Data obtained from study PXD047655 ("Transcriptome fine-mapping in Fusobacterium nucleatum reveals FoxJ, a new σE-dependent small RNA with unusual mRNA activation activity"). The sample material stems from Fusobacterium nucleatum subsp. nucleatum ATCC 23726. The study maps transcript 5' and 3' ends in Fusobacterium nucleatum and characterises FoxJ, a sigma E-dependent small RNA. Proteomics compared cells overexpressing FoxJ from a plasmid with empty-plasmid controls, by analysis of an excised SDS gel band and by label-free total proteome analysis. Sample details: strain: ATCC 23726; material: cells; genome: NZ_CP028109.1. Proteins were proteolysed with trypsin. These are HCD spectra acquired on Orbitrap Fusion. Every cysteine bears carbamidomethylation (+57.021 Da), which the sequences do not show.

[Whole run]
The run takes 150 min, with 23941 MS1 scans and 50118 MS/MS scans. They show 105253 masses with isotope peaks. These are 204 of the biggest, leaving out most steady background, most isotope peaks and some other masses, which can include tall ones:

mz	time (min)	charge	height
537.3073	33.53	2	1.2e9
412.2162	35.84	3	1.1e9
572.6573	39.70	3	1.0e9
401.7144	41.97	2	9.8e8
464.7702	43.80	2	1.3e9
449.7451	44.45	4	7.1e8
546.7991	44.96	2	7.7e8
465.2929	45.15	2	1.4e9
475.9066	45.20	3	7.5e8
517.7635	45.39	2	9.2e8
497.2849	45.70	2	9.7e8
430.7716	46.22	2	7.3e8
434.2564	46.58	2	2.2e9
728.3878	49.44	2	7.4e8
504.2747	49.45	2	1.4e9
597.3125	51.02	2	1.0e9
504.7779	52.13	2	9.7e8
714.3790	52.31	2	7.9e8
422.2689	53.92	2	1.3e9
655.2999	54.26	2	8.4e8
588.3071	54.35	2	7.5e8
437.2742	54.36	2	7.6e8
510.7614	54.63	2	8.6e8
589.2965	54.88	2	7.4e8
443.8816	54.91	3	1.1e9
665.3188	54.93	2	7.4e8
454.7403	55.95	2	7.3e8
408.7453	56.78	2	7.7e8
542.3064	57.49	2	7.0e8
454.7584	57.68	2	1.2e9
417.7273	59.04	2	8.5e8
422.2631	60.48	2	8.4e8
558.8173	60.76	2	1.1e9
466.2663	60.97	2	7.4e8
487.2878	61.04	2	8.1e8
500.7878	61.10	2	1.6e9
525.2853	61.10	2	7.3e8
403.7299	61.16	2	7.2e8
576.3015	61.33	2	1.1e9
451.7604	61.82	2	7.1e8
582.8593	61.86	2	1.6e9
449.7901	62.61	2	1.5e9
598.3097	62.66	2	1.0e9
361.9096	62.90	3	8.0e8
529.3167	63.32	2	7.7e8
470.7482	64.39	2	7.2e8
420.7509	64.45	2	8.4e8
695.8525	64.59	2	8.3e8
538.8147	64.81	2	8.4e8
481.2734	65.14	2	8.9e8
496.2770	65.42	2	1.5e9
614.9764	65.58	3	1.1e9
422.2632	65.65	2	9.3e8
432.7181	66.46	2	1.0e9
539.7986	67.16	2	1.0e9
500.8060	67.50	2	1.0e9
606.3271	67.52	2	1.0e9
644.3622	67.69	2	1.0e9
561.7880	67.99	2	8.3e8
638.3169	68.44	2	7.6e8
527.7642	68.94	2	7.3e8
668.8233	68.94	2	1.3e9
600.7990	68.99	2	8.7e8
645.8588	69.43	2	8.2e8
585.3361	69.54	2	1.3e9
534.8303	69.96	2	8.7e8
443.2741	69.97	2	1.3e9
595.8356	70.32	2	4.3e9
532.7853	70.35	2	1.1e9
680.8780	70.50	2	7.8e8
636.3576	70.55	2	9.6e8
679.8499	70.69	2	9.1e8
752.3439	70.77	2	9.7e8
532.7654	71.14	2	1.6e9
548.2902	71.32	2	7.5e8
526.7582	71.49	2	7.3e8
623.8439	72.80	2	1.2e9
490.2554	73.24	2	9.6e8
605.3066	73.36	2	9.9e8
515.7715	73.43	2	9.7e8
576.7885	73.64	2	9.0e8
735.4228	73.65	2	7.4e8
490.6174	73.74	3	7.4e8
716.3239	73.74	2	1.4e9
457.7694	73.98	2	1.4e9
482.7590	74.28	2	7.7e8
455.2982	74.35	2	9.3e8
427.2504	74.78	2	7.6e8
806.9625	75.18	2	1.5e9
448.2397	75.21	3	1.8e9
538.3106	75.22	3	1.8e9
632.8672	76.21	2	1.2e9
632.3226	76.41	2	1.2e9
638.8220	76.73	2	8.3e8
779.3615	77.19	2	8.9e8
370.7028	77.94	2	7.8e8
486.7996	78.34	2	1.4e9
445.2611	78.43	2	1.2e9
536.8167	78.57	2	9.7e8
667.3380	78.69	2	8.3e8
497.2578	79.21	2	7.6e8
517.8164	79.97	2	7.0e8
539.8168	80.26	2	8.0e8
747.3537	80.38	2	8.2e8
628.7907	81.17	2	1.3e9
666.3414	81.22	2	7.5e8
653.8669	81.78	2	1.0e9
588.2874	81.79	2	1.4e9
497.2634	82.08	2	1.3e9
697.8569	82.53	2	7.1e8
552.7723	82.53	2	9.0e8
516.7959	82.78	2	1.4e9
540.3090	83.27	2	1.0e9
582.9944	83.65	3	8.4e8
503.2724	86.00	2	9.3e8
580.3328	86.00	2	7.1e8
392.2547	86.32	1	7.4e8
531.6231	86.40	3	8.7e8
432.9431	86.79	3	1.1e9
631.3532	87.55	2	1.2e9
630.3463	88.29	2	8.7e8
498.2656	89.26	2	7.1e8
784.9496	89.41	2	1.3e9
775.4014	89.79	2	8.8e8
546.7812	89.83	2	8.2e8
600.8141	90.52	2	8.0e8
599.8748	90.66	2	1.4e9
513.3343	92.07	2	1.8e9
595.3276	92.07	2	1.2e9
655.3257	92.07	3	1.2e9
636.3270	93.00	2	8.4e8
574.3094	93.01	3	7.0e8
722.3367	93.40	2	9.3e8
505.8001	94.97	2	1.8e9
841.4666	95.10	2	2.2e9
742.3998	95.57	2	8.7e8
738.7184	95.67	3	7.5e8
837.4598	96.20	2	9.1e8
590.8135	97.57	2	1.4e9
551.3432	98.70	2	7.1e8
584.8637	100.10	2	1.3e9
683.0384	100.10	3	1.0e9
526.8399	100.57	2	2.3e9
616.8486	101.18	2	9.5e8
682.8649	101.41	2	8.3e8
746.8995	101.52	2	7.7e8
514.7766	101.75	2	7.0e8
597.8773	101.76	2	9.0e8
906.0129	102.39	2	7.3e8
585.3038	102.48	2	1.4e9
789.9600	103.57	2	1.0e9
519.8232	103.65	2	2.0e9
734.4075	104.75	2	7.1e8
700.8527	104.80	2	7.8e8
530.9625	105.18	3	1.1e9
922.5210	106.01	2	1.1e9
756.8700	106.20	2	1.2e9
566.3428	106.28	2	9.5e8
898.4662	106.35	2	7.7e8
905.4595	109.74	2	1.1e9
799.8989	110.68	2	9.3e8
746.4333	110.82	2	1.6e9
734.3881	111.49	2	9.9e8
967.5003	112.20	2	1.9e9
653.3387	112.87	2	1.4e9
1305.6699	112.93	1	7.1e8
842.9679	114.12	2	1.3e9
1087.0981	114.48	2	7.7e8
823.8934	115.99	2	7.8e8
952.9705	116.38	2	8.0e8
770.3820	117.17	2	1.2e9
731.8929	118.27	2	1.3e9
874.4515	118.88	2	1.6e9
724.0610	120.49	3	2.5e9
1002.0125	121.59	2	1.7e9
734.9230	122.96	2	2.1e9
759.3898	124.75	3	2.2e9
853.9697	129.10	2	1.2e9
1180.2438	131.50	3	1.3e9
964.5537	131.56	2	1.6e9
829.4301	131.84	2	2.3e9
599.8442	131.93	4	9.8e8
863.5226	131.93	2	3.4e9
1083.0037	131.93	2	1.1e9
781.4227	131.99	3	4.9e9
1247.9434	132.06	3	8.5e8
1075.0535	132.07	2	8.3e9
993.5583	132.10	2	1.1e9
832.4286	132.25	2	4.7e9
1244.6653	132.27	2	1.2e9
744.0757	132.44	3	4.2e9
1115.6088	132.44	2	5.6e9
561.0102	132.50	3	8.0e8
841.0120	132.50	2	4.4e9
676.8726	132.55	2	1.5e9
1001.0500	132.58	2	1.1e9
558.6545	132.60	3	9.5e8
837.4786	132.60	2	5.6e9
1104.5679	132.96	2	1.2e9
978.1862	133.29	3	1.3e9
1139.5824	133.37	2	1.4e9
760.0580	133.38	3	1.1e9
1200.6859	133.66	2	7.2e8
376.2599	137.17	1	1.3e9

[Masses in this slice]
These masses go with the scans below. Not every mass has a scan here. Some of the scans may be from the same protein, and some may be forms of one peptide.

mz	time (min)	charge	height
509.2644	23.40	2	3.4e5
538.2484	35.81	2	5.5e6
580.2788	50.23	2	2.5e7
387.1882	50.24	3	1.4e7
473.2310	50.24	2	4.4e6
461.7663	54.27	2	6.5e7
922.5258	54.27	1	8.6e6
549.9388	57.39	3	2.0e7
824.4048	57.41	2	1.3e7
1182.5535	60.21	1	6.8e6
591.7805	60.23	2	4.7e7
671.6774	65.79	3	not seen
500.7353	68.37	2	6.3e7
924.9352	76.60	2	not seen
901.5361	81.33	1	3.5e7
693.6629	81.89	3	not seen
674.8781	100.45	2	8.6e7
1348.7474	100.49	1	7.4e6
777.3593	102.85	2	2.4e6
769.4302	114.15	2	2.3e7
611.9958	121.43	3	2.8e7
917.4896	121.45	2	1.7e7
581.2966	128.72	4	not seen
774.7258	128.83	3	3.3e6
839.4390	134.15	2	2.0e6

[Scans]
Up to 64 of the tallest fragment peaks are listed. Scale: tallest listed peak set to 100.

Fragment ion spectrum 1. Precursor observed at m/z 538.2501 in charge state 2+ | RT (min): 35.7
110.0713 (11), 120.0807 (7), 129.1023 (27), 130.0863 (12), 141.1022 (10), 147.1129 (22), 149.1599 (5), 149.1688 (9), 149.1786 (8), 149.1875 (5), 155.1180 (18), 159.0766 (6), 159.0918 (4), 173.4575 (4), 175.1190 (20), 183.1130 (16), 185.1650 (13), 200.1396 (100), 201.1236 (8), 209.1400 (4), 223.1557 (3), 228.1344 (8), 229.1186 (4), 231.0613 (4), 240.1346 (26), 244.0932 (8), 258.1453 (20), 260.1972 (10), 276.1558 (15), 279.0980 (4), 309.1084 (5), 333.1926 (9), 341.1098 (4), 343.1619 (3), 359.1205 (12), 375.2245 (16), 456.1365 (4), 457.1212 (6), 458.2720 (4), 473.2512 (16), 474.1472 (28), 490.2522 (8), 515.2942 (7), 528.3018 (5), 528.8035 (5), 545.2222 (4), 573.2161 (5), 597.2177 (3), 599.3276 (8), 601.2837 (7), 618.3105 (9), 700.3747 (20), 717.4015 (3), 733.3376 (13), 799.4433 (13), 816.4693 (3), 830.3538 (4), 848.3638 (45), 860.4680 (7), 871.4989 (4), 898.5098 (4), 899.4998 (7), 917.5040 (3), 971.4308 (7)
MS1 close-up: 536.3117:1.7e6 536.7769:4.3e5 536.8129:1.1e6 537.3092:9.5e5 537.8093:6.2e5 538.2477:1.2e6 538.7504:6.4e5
Possible peptides: {"NIDDQDVEK": "very high, 99%"}
Marked peaks: 129.1023 y1-H2O, 130.0863 y1-NH3, 147.1129 y1, 200.1396 a2, 228.1344 b2, 258.1453 y2-H2O, 276.1558 y2, 343.1619 b3, 359.1205 internal DDQ, 375.2245 y3, 474.1472 internal DDQD, 490.2522 y4, 601.2837 y5-NH3, 618.3105 y5, 733.3376 y6, 830.3538 y7-H2O, 848.3638 y7

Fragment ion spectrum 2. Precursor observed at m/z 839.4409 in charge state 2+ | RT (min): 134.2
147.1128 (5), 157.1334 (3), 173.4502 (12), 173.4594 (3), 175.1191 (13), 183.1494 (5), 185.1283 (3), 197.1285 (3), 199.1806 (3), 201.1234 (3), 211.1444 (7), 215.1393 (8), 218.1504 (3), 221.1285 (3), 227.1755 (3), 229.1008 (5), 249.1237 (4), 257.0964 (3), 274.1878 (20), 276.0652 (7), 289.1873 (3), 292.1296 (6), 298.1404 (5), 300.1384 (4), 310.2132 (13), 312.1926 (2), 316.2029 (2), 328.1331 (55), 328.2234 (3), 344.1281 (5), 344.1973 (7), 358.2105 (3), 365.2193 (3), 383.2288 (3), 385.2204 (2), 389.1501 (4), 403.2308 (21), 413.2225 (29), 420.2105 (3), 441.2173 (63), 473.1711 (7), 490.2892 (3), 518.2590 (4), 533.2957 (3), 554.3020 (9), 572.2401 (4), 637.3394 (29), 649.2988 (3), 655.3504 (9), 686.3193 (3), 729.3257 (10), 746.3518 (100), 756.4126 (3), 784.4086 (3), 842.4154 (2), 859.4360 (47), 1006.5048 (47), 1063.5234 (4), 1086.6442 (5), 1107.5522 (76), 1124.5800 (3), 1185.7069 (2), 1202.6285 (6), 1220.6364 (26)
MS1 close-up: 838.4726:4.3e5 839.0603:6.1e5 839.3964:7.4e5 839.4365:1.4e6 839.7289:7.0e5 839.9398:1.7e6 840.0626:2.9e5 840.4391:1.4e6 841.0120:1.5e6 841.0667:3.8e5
Possible peptides: {"CLALLTFLPMDEVR": "very high, 99%"}
Marked peaks: 157.1334 internal LA-CO, 175.1191 y1, 183.1494 internal LP-CO, 185.1283 internal LA, 197.1285 internal LT-H2O, 199.1806 internal LL-CO, 211.1444 internal LP, 215.1393 internal LT, 221.1285 internal TF-CO, 227.1755 internal LL, 229.1008 internal PM, 249.1237 internal TF, 274.1878 y2, 310.2132 internal LLT-H2O, 328.2234 internal LLT, 344.1281 internal PMD, 358.2105 internal FLP, 385.2204 y3-H2O, 403.2308 y3, 473.1711 internal PMDE, 518.2590 y4, 572.2401 internal PMDEV, 649.2988 y5, 729.3257 y6-NH3, 746.3518 y6, 842.4154 y7-NH3, 859.4360 y7, 1006.5048 y8, 1107.5522 y9, 1202.6285 y10-H2O, 1220.6364 y10

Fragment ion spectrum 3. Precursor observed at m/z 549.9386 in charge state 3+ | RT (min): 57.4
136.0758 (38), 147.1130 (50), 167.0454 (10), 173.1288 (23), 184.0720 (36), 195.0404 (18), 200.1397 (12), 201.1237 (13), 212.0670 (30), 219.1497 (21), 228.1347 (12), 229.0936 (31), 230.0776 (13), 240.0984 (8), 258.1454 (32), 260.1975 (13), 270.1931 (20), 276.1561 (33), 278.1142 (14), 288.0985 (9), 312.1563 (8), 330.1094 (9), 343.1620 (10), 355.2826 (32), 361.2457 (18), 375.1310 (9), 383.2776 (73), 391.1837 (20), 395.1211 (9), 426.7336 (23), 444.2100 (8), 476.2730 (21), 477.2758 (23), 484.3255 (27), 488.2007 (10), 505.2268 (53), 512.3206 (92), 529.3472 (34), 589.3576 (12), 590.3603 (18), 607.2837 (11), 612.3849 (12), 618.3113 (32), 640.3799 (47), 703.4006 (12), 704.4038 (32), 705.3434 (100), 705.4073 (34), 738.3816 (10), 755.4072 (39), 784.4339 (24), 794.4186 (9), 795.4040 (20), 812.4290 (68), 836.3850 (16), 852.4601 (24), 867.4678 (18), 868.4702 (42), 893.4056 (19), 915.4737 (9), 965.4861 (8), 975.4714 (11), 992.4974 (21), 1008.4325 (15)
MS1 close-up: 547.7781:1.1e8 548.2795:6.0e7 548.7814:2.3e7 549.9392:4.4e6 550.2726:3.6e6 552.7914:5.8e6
Possible peptides: {"RLIEQN[Deamidated]GMSLNDEK": "very high, 99%"}
Marked peaks: 147.1130 y1, 173.1288 internal SL-CO, 200.1397 internal LN-CO, 201.1237 internal SL, 228.1347 internal LN, 230.0776 internal ND, 258.1454 y2-H2O, 270.1931 b2, 276.1561 y2, 343.1620 internal LND, 355.2826 a3, 383.2776 b3, 391.1837 y3, 484.3255 a4, 488.2007 y4-NH3, 505.2268 y4, 512.3206 b4, 612.3849 a5, 618.3113 y5, 640.3799 b5, 705.3434 y6, 738.3816 b6-NH3, 755.4072 b6, 784.4339 a7, 794.4186 b7-H2O, 795.4040 b7-NH3, 812.4290 b7, 836.3850 y7, 893.4056 y8, 1008.4325 y9

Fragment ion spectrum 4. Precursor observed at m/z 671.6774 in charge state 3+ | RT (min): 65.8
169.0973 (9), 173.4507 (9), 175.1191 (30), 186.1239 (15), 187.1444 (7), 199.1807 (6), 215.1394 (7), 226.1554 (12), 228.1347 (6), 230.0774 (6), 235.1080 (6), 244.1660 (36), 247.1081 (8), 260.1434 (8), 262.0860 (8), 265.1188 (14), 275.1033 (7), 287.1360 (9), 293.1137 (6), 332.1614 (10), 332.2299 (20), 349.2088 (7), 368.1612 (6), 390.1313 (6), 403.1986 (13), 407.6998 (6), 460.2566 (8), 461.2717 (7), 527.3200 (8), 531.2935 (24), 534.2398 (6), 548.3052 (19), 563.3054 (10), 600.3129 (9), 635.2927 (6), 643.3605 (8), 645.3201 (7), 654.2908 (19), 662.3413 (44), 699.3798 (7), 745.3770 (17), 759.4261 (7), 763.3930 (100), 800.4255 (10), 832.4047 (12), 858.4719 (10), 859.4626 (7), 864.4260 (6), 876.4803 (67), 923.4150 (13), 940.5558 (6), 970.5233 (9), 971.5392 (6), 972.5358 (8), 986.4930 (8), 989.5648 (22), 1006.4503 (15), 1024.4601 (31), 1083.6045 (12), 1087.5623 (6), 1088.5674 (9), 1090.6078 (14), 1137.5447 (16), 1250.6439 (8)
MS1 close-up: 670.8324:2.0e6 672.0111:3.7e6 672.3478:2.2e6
Possible peptides: {"KPAYAMTCTLLTNSEGKK": "very high, 99%"}
Marked peaks: 169.0973 internal PA, 186.1239 internal GK, 187.1444 internal TL-CO, 215.1394 internal TL, 226.1554 b2, 235.1080 internal AY, 262.0860 internal TC, 332.1614 internal PAY, 332.2299 y3, 403.1986 internal PAYA, 460.2566 b4, 461.2717 y4, 531.2935 b5, 534.2398 internal PAYAM, 548.3052 y5, 645.3201 y6-NH3, 745.3770 b7-H2O, 858.4719 y8-H2O, 876.4803 y8, 923.4150 b8, 972.5358 y9-NH3, 989.5648 y9, 1006.4503 b9-H2O, 1024.4601 b9, 1090.6078 y10, 1137.5447 b10

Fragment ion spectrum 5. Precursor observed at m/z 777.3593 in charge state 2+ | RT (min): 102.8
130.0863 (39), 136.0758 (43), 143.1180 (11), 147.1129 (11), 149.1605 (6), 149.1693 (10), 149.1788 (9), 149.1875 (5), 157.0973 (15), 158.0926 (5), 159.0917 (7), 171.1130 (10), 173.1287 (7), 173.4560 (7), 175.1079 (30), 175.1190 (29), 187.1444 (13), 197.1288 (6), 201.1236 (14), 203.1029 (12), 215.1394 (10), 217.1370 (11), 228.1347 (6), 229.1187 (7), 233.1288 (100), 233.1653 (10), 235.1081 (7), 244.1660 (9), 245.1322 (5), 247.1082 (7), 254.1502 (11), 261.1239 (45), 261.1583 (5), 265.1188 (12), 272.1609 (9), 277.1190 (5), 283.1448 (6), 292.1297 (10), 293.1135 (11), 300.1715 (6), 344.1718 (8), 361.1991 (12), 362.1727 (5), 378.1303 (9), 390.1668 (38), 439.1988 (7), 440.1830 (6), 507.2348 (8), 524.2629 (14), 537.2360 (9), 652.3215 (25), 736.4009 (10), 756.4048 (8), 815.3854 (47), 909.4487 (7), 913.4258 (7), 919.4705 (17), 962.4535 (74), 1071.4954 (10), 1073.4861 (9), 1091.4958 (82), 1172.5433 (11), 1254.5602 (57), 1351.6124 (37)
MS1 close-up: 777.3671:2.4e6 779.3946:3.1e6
Possible peptides: {"TTPYEFYQYWR": "very high, 99%"}
Marked peaks: 136.0758 Imm-Y, 158.0926 y1-NH3, 159.0917 Imm-W, 175.1079 a2, 175.1190 y1, 203.1029 b2, 233.1288 internal PY-CO, 261.1239 internal PY, 265.1188 internal YE-CO, 272.1609 a3, 277.1190 internal EF, 292.1297 internal YQ, 293.1135 internal YE, 344.1718 y2-NH3, 361.1991 y2, 362.1727 internal TPY, 390.1668 internal PYE, 439.1988 internal FYQ, 440.1830 internal YEF, 507.2348 y3-NH3, 524.2629 y3, 537.2360 internal PYEF, 652.3215 y4, 815.3854 y5, 962.4535 y6, 1073.4861 y7-H2O, 1091.4958 y7, 1254.5602 y8, 1351.6124 y9

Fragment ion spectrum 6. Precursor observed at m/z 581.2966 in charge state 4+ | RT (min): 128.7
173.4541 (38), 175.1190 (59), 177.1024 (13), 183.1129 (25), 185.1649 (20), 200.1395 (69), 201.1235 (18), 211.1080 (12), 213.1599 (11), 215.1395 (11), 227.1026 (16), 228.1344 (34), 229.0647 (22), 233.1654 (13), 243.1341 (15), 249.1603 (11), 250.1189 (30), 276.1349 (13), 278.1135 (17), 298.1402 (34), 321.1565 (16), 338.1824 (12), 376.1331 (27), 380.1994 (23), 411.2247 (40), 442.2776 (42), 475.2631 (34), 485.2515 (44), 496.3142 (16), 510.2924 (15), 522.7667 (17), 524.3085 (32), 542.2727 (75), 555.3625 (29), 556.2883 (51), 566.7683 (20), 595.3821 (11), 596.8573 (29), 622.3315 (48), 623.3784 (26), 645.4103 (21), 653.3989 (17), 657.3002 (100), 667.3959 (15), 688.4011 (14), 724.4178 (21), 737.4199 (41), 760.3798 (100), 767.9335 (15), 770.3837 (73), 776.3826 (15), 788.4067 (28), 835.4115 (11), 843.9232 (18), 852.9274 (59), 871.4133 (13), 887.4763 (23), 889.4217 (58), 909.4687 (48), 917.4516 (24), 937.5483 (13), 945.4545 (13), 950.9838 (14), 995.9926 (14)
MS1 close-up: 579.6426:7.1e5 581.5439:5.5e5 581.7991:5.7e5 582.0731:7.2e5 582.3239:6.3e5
Possible peptides: {"NLNYIEFLRDVGEHFSVNR": "very high, 99%"}
Marked peaks: 175.1190 y1, 200.1395 a2, 211.1080 b2-NH3, 228.1344 b2, 380.1994 y6++, 475.2631 y4, 522.7667 y9++, 622.3315 y5, 788.4067 y13++, 843.9232 y14-H2O++, 852.9274 y14++, 871.4133 y7-NH3, 909.4687 y15++, 945.4545 y8

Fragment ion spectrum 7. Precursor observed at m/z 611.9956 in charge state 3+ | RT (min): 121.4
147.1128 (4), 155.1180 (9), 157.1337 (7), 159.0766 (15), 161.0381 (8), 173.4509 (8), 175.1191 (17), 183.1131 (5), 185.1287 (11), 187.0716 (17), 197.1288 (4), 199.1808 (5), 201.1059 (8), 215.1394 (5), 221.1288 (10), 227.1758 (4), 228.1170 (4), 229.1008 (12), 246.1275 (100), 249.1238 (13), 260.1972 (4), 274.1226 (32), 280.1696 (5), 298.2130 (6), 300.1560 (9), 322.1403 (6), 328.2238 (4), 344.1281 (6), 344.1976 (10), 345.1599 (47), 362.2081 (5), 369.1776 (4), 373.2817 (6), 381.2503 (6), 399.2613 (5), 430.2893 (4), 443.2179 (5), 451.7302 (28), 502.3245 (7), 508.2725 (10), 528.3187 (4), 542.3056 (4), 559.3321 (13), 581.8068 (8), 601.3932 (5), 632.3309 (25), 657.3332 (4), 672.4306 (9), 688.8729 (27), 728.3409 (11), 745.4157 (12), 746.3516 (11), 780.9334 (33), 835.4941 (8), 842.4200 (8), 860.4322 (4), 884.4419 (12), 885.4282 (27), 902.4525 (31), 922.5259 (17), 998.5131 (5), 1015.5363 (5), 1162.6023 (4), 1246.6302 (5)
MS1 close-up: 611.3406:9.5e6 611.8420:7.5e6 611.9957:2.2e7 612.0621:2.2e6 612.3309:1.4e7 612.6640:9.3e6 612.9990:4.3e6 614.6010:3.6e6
Compared with scan 2, the neutral mass is about 156.10 Da heavier. The peaks in common include scan 2's y1. Shifted by that mass: that scan's y2 to 430.2893 (y3 here), y3 to 559.3321 (y4 here), y6 to 902.4525 (y7 here), y7 to 1015.5363 (y8 here), y8 to 1162.6023 (y9 here).
Possible peptides: {"CLALLTFLPMDEVRR": "very high, 99%"}
Marked peaks: 157.1337 internal LA-CO, 175.1191 y1, 185.1287 internal LA, 197.1288 internal LT-H2O, 199.1808 internal LL-CO, 201.1059 internal PM-CO, 215.1394 internal LT, 221.1288 internal TF-CO, 227.1758 internal LL, 229.1008 internal PM, 246.1275 a2, 249.1238 internal TF, 274.1226 b2, 280.1696 y4++, 298.2130 internal LAL, 328.2238 internal LLT, 344.1281 internal PMD, 344.1976 internal LTF-H2O, 345.1599 b3, 362.2081 internal LTF, 399.2613 internal ALLT, 430.2893 y3, 443.2179 y7-NH3++, 451.7302 y7++, 508.2725 y8++, 542.3056 y4-NH3, 559.3321 y4, 581.8068 y9++, 632.3309 y10++, 657.3332 y5-NH3, 688.8729 y11++, 728.3409 internal PMDEVR, 745.4157 y12++, 780.9334 y13++, 884.4419 y7-H2O, 885.4282 y7-NH3, 902.4525 y7, 998.5131 y8-NH3, 1015.5363 y8, 1162.6023 y9, 1246.6302 y10-NH3

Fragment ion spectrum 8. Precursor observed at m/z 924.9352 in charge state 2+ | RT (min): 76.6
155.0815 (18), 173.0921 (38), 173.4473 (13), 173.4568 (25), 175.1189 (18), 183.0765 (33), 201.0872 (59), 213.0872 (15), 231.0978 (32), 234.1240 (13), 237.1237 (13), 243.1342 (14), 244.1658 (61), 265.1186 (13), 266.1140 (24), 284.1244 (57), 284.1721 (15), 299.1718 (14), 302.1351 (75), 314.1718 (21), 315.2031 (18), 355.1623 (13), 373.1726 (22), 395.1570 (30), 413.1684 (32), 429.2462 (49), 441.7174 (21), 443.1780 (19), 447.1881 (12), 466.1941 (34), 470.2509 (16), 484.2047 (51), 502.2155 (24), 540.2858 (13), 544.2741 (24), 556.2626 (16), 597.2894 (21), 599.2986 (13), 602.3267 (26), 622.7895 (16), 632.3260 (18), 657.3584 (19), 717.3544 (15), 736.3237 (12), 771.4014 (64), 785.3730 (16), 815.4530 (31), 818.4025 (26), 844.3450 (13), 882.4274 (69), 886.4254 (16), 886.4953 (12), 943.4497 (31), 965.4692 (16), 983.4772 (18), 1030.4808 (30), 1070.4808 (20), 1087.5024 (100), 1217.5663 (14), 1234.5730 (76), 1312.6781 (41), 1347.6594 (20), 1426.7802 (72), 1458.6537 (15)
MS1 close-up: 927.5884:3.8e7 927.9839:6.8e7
Possible peptides: {"EATEALFGSGN[Deamidated]NLDNAPK": "high, 90%", "EATEALFGSGNN[Deamidated]LDNAPK": "very low, 5%"}
Marked peaks, taking the likeliest candidate: 173.0921 a2, 183.0765 b2-H2O, 201.0872 b2, 213.0872 internal TE-H2O, 231.0978 internal TE, 244.1658 y2, 284.1244 b3-H2O, 302.1351 b3, 314.1718 internal EAL, 315.2031 y3, 373.1726 internal ATEA, 413.1684 b4-H2O, 429.2462 y4, 484.2047 b5-H2O, 502.2155 b5, 544.2741 y5, 597.2894 b6-H2O, 657.3584 y6, 771.4014 y7, 886.4254 y8, 943.4497 y9, 1030.4808 y10, 1070.4808 y11-NH3, 1087.5024 y11, 1234.5730 y12, 1347.6594 y13

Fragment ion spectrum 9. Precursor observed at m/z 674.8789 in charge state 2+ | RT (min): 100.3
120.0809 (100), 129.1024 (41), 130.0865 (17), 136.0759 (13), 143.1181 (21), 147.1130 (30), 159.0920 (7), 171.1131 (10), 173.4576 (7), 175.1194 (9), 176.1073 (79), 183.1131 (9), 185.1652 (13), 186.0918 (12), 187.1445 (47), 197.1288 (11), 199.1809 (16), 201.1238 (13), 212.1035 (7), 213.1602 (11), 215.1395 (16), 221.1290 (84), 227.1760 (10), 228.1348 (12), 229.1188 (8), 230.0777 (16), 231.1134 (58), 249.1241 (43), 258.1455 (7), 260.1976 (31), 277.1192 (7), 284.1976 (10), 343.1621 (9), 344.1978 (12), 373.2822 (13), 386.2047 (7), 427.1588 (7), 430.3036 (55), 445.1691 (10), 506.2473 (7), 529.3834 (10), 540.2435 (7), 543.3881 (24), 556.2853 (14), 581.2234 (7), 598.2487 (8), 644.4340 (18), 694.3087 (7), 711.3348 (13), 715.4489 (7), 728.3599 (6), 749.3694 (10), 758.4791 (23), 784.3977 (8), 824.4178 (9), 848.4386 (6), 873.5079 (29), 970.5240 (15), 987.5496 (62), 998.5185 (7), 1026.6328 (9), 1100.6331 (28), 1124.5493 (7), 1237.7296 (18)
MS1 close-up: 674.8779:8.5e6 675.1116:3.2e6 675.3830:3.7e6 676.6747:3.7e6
Possible peptides: {"FTLNDNTLGLLK": "very high, 99%"}
Marked peaks: 120.0809 Imm-F, 129.1024 y1-H2O, 130.0865 y1-NH3, 143.1181 internal LG-CO, 147.1130 y1, 171.1131 internal LG, 187.1445 internal TL-CO, 197.1288 internal TL-H2O, 199.1809 internal LL-CO, 215.1395 internal TL, 221.1290 a2, 227.1760 internal LL, 228.1348 internal LN, 230.0777 internal ND, 231.1134 b2-H2O, 249.1241 b2, 260.1976 y2, 284.1976 internal LGL, 343.1621 internal LND, 344.1978 b3-H2O, 373.2822 y3, 386.2047 internal NTLG, 430.3036 y4, 445.1691 internal NDNT, 543.3881 y5, 644.4340 y6, 758.4791 y7, 873.5079 y8, 970.5240 y9-NH3, 987.5496 y9, 1100.6331 y10

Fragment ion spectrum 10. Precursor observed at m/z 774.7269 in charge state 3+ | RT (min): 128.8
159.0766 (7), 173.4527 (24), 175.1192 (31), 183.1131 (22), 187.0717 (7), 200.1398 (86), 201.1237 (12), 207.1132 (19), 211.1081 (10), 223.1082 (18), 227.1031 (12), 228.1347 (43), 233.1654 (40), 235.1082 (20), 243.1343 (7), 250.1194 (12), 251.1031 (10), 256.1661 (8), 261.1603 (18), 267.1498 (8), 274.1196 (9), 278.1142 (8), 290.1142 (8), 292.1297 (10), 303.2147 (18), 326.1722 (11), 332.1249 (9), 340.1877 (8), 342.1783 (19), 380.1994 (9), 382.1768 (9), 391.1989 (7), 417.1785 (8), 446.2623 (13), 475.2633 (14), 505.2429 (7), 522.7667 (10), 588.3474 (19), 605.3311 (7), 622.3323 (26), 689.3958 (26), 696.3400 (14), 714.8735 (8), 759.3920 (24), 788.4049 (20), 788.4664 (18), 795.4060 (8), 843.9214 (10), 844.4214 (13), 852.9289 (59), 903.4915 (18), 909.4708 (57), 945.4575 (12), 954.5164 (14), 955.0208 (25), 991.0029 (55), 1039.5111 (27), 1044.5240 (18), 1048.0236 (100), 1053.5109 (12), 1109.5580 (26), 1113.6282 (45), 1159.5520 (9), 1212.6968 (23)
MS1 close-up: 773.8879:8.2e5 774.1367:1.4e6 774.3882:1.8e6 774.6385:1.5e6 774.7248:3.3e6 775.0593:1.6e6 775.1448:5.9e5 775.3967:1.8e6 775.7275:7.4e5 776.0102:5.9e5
Same neutral mass as scan 6, at another charge and at about the same time. Shared peaks include scan 6's y4, y5, y6++, y8, y9++, y13++, y14++ and y15++.
Possible peptides: {"NLNYIEFLRDVGEHFSVNR": "very high, 99%"}
Marked peaks: 159.0766 internal GE-CO, 175.1192 y1, 187.0717 internal GE, 200.1398 a2, 207.1132 internal FS-CO, 211.1081 b2-NH3, 228.1347 b2, 233.1654 internal FL-CO, 235.1082 internal FS, 243.1343 internal IE, 250.1194 internal NY-CO, 261.1603 internal FL, 278.1142 internal NY, 342.1783 b3, 380.1994 y6++, 391.1989 internal LNY, 475.2633 y4, 505.2429 b4, 522.7667 y9++, 622.3323 y5, 714.8735 y12++, 759.3920 y6, 788.4049 y13++, 843.9214 y14-H2O++, 844.4214 y14-NH3++, 852.9289 y14++, 909.4708 y15++, 945.4575 y8, 991.0029 y16++, 1039.5111 y17-NH3++, 1044.5240 y9, 1048.0236 y17++, 1159.5520 y10

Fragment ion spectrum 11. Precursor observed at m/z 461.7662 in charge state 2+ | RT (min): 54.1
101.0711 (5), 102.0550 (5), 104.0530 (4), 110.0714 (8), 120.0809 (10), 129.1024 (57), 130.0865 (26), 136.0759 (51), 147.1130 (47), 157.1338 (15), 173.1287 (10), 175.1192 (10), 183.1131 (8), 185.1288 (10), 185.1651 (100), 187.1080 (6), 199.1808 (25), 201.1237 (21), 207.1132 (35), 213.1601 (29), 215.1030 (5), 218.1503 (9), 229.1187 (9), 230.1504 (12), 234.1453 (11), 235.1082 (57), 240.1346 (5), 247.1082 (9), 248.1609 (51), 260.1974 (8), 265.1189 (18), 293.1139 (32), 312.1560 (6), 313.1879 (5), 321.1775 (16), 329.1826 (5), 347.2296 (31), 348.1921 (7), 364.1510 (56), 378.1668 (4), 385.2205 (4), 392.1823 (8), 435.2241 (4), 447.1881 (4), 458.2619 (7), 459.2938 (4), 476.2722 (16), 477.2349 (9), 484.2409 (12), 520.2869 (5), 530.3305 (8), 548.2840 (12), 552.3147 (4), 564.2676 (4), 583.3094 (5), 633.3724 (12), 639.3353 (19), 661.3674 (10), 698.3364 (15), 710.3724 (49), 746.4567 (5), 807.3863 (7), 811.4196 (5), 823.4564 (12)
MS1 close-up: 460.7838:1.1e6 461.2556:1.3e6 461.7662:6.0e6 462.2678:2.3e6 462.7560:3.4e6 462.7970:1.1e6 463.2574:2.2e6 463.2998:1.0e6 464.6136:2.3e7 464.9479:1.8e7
Possible peptides: {"VLAYEVTK": "very high, 99%"}
Marked peaks: 102.0550 Imm-E, 129.1024 y1-H2O, 130.0865 y1-NH3, 136.0759 Imm-Y, 147.1130 y1, 157.1338 internal LA-CO, 173.1287 internal VT-CO, 183.1131 internal VT-H2O, 185.1288 internal LA, 185.1651 a2, 201.1237 internal VT, 207.1132 internal AY-CO, 213.1601 b2, 229.1187 internal EV, 230.1504 y2-H2O, 235.1082 internal AY, 248.1609 y2, 265.1189 internal YE-CO, 293.1139 internal YE, 347.2296 y3, 348.1921 internal LAY, 364.1510 internal AYE, 392.1823 internal YEV, 458.2619 y4-H2O, 476.2722 y4, 477.2349 internal LAYE, 639.3353 y5, 710.3724 y6, 823.4564 y7

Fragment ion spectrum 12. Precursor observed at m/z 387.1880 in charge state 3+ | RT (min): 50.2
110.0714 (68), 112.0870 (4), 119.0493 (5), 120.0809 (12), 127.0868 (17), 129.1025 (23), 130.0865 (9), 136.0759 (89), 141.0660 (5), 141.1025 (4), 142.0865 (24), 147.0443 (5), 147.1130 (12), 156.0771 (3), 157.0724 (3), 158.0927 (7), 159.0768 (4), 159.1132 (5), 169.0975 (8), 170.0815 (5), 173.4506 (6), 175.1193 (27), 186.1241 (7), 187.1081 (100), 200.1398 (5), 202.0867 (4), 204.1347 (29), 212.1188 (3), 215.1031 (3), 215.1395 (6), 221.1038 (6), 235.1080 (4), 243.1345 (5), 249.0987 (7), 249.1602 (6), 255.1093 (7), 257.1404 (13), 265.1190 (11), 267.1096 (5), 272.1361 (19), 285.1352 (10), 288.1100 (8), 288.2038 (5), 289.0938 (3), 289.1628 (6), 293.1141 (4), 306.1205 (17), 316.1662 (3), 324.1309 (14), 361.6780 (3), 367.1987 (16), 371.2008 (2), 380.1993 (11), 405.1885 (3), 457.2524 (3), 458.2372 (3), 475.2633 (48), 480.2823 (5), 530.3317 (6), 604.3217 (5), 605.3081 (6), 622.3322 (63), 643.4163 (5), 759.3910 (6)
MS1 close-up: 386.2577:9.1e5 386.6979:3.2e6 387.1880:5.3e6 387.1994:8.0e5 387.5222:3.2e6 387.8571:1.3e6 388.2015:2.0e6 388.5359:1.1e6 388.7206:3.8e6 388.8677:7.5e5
Compared with scan 6, this peptide measures about 1162.62 Da lighter. Recurring here: scan 6's y1, y4, y5 and y6++.
Possible peptides: {"DVGEHFSVNR": "very high, 99%"}
Marked peaks: 110.0714 Imm-H, 112.0870 Imm-R-NH3, 120.0809 Imm-F, 158.0927 y1-NH3, 175.1193 y1, 187.1081 a2, 215.1031 b2, 235.1080 internal FS, 249.0987 internal EH-H2O, 257.1404 internal HF-CO, 267.1096 internal EH, 272.1361 y2-NH3, 285.1352 internal HF, 289.1628 y2, 306.1205 internal GEH-H2O, 324.1309 internal GEH, 371.2008 y3-NH3, 380.1993 y6++, 457.2524 y4-H2O, 458.2372 y4-NH3, 475.2633 y4, 604.3217 y5-H2O, 605.3081 y5-NH3, 622.3322 y5, 759.3910 y6

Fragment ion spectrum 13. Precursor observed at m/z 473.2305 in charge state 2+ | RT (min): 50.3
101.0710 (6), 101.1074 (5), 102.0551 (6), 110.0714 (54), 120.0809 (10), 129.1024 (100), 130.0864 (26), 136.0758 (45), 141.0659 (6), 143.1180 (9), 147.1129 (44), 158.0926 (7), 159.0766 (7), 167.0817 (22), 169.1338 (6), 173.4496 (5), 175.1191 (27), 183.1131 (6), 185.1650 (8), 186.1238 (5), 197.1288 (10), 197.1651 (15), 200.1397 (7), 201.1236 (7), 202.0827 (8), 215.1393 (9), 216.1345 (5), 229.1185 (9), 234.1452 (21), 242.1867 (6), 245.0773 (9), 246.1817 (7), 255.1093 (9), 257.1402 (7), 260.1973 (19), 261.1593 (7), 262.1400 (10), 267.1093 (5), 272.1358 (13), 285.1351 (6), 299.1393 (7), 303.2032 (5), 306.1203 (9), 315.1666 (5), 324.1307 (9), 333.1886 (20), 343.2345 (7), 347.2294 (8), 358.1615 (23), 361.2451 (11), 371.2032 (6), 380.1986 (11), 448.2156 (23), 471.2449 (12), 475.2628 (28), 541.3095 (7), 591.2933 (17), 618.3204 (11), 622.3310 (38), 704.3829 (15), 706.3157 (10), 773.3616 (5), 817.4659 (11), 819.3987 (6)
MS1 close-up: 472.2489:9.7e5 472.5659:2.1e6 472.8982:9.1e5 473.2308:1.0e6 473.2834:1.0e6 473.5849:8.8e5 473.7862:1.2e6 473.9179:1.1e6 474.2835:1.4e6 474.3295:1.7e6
Relative to scan 12, this peptide measures about 214.10 Da lighter. The two peak together, so the shorter may have broken off the longer in the ion source. The peaks in common include scan 12's y1, y4, y5 and y6++.
Possible peptides: {"GEHFSVNR": "very high, 98%"}
Marked peaks: 102.0551 Imm-E, 110.0714 Imm-H, 120.0809 Imm-F, 158.0926 y1-NH3, 159.0766 a2, 175.1191 y1, 272.1358 y2-NH3, 306.1203 b3-H2O, 324.1307 b3, 371.2032 y3-NH3, 380.1986 y6++, 475.2628 y4, 622.3310 y5

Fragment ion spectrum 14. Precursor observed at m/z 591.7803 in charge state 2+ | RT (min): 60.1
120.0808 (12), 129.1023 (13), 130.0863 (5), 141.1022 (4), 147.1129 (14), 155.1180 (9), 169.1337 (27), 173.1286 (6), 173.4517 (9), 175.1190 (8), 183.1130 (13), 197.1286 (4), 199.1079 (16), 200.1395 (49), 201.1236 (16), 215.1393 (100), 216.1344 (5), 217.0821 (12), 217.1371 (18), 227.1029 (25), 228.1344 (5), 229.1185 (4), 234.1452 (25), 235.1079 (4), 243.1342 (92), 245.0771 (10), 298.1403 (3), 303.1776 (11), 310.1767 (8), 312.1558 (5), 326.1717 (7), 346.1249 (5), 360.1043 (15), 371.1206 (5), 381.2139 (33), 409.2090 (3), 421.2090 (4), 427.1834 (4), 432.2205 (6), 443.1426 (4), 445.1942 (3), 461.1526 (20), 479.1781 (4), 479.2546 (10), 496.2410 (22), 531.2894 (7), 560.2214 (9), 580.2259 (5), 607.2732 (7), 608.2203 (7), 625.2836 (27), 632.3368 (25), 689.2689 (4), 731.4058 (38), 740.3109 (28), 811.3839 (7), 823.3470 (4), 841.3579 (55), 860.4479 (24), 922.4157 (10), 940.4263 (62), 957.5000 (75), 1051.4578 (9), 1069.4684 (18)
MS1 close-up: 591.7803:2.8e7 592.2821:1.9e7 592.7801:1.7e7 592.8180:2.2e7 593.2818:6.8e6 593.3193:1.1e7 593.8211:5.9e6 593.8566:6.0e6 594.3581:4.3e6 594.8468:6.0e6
Possible peptides: {"IEVTDEDFSK": "very high, 99%"}
Marked peaks: 120.0808 Imm-F, 129.1023 y1-H2O, 130.0863 y1-NH3, 147.1129 y1, 173.1286 internal VT-CO, 183.1130 internal VT-H2O, 201.1236 internal VT, 215.1393 a2, 216.1344 y2-H2O, 217.0821 internal TD, 229.1185 internal EV, 234.1452 y2, 235.1079 internal FS, 243.1342 b2, 245.0771 internal DE, 346.1249 internal TDE, 360.1043 internal DED, 381.2139 y3, 445.1942 internal EVTD, 461.1526 internal TDED, 479.1781 internal EDFS, 496.2410 y4, 607.2732 y5-H2O, 625.2836 y5, 740.3109 y6, 823.3470 y7-H2O, 841.3579 y7, 922.4157 y8-H2O, 940.4263 y8, 1051.4578 y9-H2O, 1069.4684 y9

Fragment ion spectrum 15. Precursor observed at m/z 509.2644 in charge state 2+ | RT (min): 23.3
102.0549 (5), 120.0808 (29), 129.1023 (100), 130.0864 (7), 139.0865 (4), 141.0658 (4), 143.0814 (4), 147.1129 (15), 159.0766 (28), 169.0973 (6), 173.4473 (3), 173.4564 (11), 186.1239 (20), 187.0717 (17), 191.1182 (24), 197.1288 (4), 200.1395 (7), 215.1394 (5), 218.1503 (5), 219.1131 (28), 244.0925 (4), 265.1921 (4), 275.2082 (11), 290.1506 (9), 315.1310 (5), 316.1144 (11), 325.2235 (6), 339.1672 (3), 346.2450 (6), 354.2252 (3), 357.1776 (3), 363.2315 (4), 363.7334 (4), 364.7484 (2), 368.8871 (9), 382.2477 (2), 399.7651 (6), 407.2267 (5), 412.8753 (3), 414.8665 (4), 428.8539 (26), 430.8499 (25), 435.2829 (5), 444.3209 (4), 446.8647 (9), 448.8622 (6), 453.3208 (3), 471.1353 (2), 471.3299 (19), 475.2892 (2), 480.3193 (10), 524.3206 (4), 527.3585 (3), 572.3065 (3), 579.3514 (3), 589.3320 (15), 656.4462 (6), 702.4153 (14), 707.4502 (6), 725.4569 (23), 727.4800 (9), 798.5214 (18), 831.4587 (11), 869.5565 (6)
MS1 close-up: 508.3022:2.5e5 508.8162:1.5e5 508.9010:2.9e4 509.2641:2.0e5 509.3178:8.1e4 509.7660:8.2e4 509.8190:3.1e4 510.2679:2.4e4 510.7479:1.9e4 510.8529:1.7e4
Possible peptides: {"DAEINEAKK": "very high, 99%"}
Marked peaks: 102.0549 Imm-E, 129.1023 y1-H2O, 130.0864 y1-NH3, 147.1129 y1, 159.0766 a2, 187.0717 b2, 275.2082 y2, 315.1310 internal NEA, 316.1144 b3, 339.1672 internal EIN-H2O, 346.2450 y3, 357.1776 internal EIN, 407.2267 y7-H2O++, 475.2892 y4, 572.3065 y5-NH3, 589.3320 y5, 702.4153 y6, 831.4587 y7
Likely also present: FAAAGKPVKK/2 at m/z 508.82, with 219.1131 b2, 290.1506 b3, 471.3299 y4, 656.4462 y6, 727.4800 y7, 798.5214 y8, 869.5565 y9

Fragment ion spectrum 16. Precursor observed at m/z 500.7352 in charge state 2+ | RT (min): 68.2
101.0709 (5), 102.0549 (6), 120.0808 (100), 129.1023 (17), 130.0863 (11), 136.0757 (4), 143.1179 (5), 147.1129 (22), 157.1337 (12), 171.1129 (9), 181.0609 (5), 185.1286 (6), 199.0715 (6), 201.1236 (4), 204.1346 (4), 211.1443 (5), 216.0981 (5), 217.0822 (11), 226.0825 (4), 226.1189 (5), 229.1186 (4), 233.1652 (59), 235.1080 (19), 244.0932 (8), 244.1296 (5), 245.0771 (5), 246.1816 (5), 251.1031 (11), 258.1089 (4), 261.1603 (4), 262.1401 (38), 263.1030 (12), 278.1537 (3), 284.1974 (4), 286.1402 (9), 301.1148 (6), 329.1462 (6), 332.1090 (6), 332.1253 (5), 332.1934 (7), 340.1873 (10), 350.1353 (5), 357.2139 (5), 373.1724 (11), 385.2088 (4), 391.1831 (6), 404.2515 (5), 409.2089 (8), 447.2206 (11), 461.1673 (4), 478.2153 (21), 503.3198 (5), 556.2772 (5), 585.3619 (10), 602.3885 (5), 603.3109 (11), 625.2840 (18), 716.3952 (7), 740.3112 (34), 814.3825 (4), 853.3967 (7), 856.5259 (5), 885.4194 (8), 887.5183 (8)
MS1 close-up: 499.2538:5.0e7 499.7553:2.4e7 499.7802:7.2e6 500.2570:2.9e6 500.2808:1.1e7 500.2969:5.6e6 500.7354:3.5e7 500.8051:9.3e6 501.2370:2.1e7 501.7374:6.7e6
Possible peptides: {"FIDFSEDK": "very high, 99%"}
Marked peaks: 102.0549 Imm-E, 120.0808 Imm-F, 129.1023 y1-H2O, 130.0863 y1-NH3, 147.1129 y1, 199.0715 internal SE-H2O, 201.1236 internal ID-CO, 217.0822 internal SE, 229.1186 internal ID, 233.1652 a2, 235.1080 internal FS, 244.1296 y2-H2O, 245.0771 internal ED, 261.1603 b2, 262.1401 y2, 263.1030 internal DF, 332.1090 internal SED, 332.1253 internal DFS-H2O, 350.1353 internal DFS, 373.1724 y3-H2O, 391.1831 y3, 478.2153 y4, 625.2840 y5, 740.3112 y6, 853.3967 y7

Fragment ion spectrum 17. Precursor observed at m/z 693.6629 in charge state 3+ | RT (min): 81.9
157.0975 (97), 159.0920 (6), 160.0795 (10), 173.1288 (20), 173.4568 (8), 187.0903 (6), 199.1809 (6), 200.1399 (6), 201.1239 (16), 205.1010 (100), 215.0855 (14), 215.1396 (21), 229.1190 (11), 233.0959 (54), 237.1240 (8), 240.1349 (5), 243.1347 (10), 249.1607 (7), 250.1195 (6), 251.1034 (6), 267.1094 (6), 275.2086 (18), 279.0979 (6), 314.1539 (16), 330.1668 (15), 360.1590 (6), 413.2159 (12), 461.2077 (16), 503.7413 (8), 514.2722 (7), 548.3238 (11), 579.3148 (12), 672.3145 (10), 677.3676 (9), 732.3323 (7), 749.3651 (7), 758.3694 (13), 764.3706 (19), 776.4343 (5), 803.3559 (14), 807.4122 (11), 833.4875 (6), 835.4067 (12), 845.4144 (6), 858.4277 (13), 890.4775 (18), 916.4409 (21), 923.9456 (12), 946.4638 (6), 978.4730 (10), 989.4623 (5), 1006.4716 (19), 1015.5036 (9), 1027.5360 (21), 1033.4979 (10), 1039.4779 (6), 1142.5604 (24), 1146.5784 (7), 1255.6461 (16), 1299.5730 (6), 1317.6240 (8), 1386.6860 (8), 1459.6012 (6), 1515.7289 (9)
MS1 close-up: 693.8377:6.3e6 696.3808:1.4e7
Possible peptides: {"TMMTVEMIDHNVECIKK": "very high, 99%"}
Marked peaks: 173.1288 internal TV-CO, 201.1239 internal TV, 205.1010 a2, 215.0855 b2-H2O, 229.1190 internal VE, 233.0959 b2, 275.2086 y2, 330.1668 internal TVE, 360.1590 internal VEM, 461.2077 internal MTVE, 514.2722 y8++, 548.3238 y4, 677.3676 y5, 749.3651 y12-H2O++, 758.3694 y12++, 776.4343 y6, 858.4277 y14++, 890.4775 y7, 923.9456 y15++, 989.4623 y16++, 1027.5360 y8, 1142.5604 y9, 1255.6461 y10, 1386.6860 y11, 1515.7289 y12

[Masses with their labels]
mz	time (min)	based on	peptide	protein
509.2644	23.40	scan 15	DAEINEAKK	tyrS
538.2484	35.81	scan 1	NIDDQDVEK	tyrS
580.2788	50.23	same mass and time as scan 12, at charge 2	DVGEHFSVNR	tyrS
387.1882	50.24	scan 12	DVGEHFSVNR	tyrS
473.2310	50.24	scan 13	GEHFSVNR	tyrS
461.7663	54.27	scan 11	VLAYEVTK	tyrS
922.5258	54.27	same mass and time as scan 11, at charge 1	VLAYEVTK	tyrS
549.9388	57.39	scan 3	RLIEQN[Deamidated]GMSLNDEK	tyrS
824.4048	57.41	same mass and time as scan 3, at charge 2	RLIEQN[Deamidated]GMSLNDEK	tyrS
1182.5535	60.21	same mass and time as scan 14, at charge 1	IEVTDEDFSK	tyrS
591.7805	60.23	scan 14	IEVTDEDFSK	tyrS
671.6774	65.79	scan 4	KPAYAMTCTLLTNSEGKK	tyrS
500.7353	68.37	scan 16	FIDFSEDK	tyrS
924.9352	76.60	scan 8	EATEALFGSGN[Deamidated]NLDNAPK (site uncertain)	tyrS
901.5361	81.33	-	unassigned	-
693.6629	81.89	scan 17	TMMTVEMIDHNVECIKK	tyrS
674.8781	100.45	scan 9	FTLNDNTLGLLK	tyrS
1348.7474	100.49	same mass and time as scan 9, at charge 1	FTLNDNTLGLLK	tyrS
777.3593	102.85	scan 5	TTPYEFYQYWR	tyrS
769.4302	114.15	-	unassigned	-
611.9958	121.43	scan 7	CLALLTFLPMDEVRR	tyrS
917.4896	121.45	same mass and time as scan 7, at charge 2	CLALLTFLPMDEVRR	tyrS
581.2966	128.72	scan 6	NLNYIEFLRDVGEHFSVNR	tyrS
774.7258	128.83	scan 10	NLNYIEFLRDVGEHFSVNR	tyrS
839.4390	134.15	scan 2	CLALLTFLPMDEVR	tyrS

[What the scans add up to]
- Scans 1, 2, 3, 4, 5, 6, 7, 8, 9, 10, 11, 12, 13, 14, 15, 16 and 17: 16 peptides of Tyrosine--tRNA ligase (tyrS, Q8RH57). These scans cover residues 92-108, 113-120, 132-150, 215-232, 248-282, 288-304, 317-344, 364-377 and 383-394 of its 406 residues.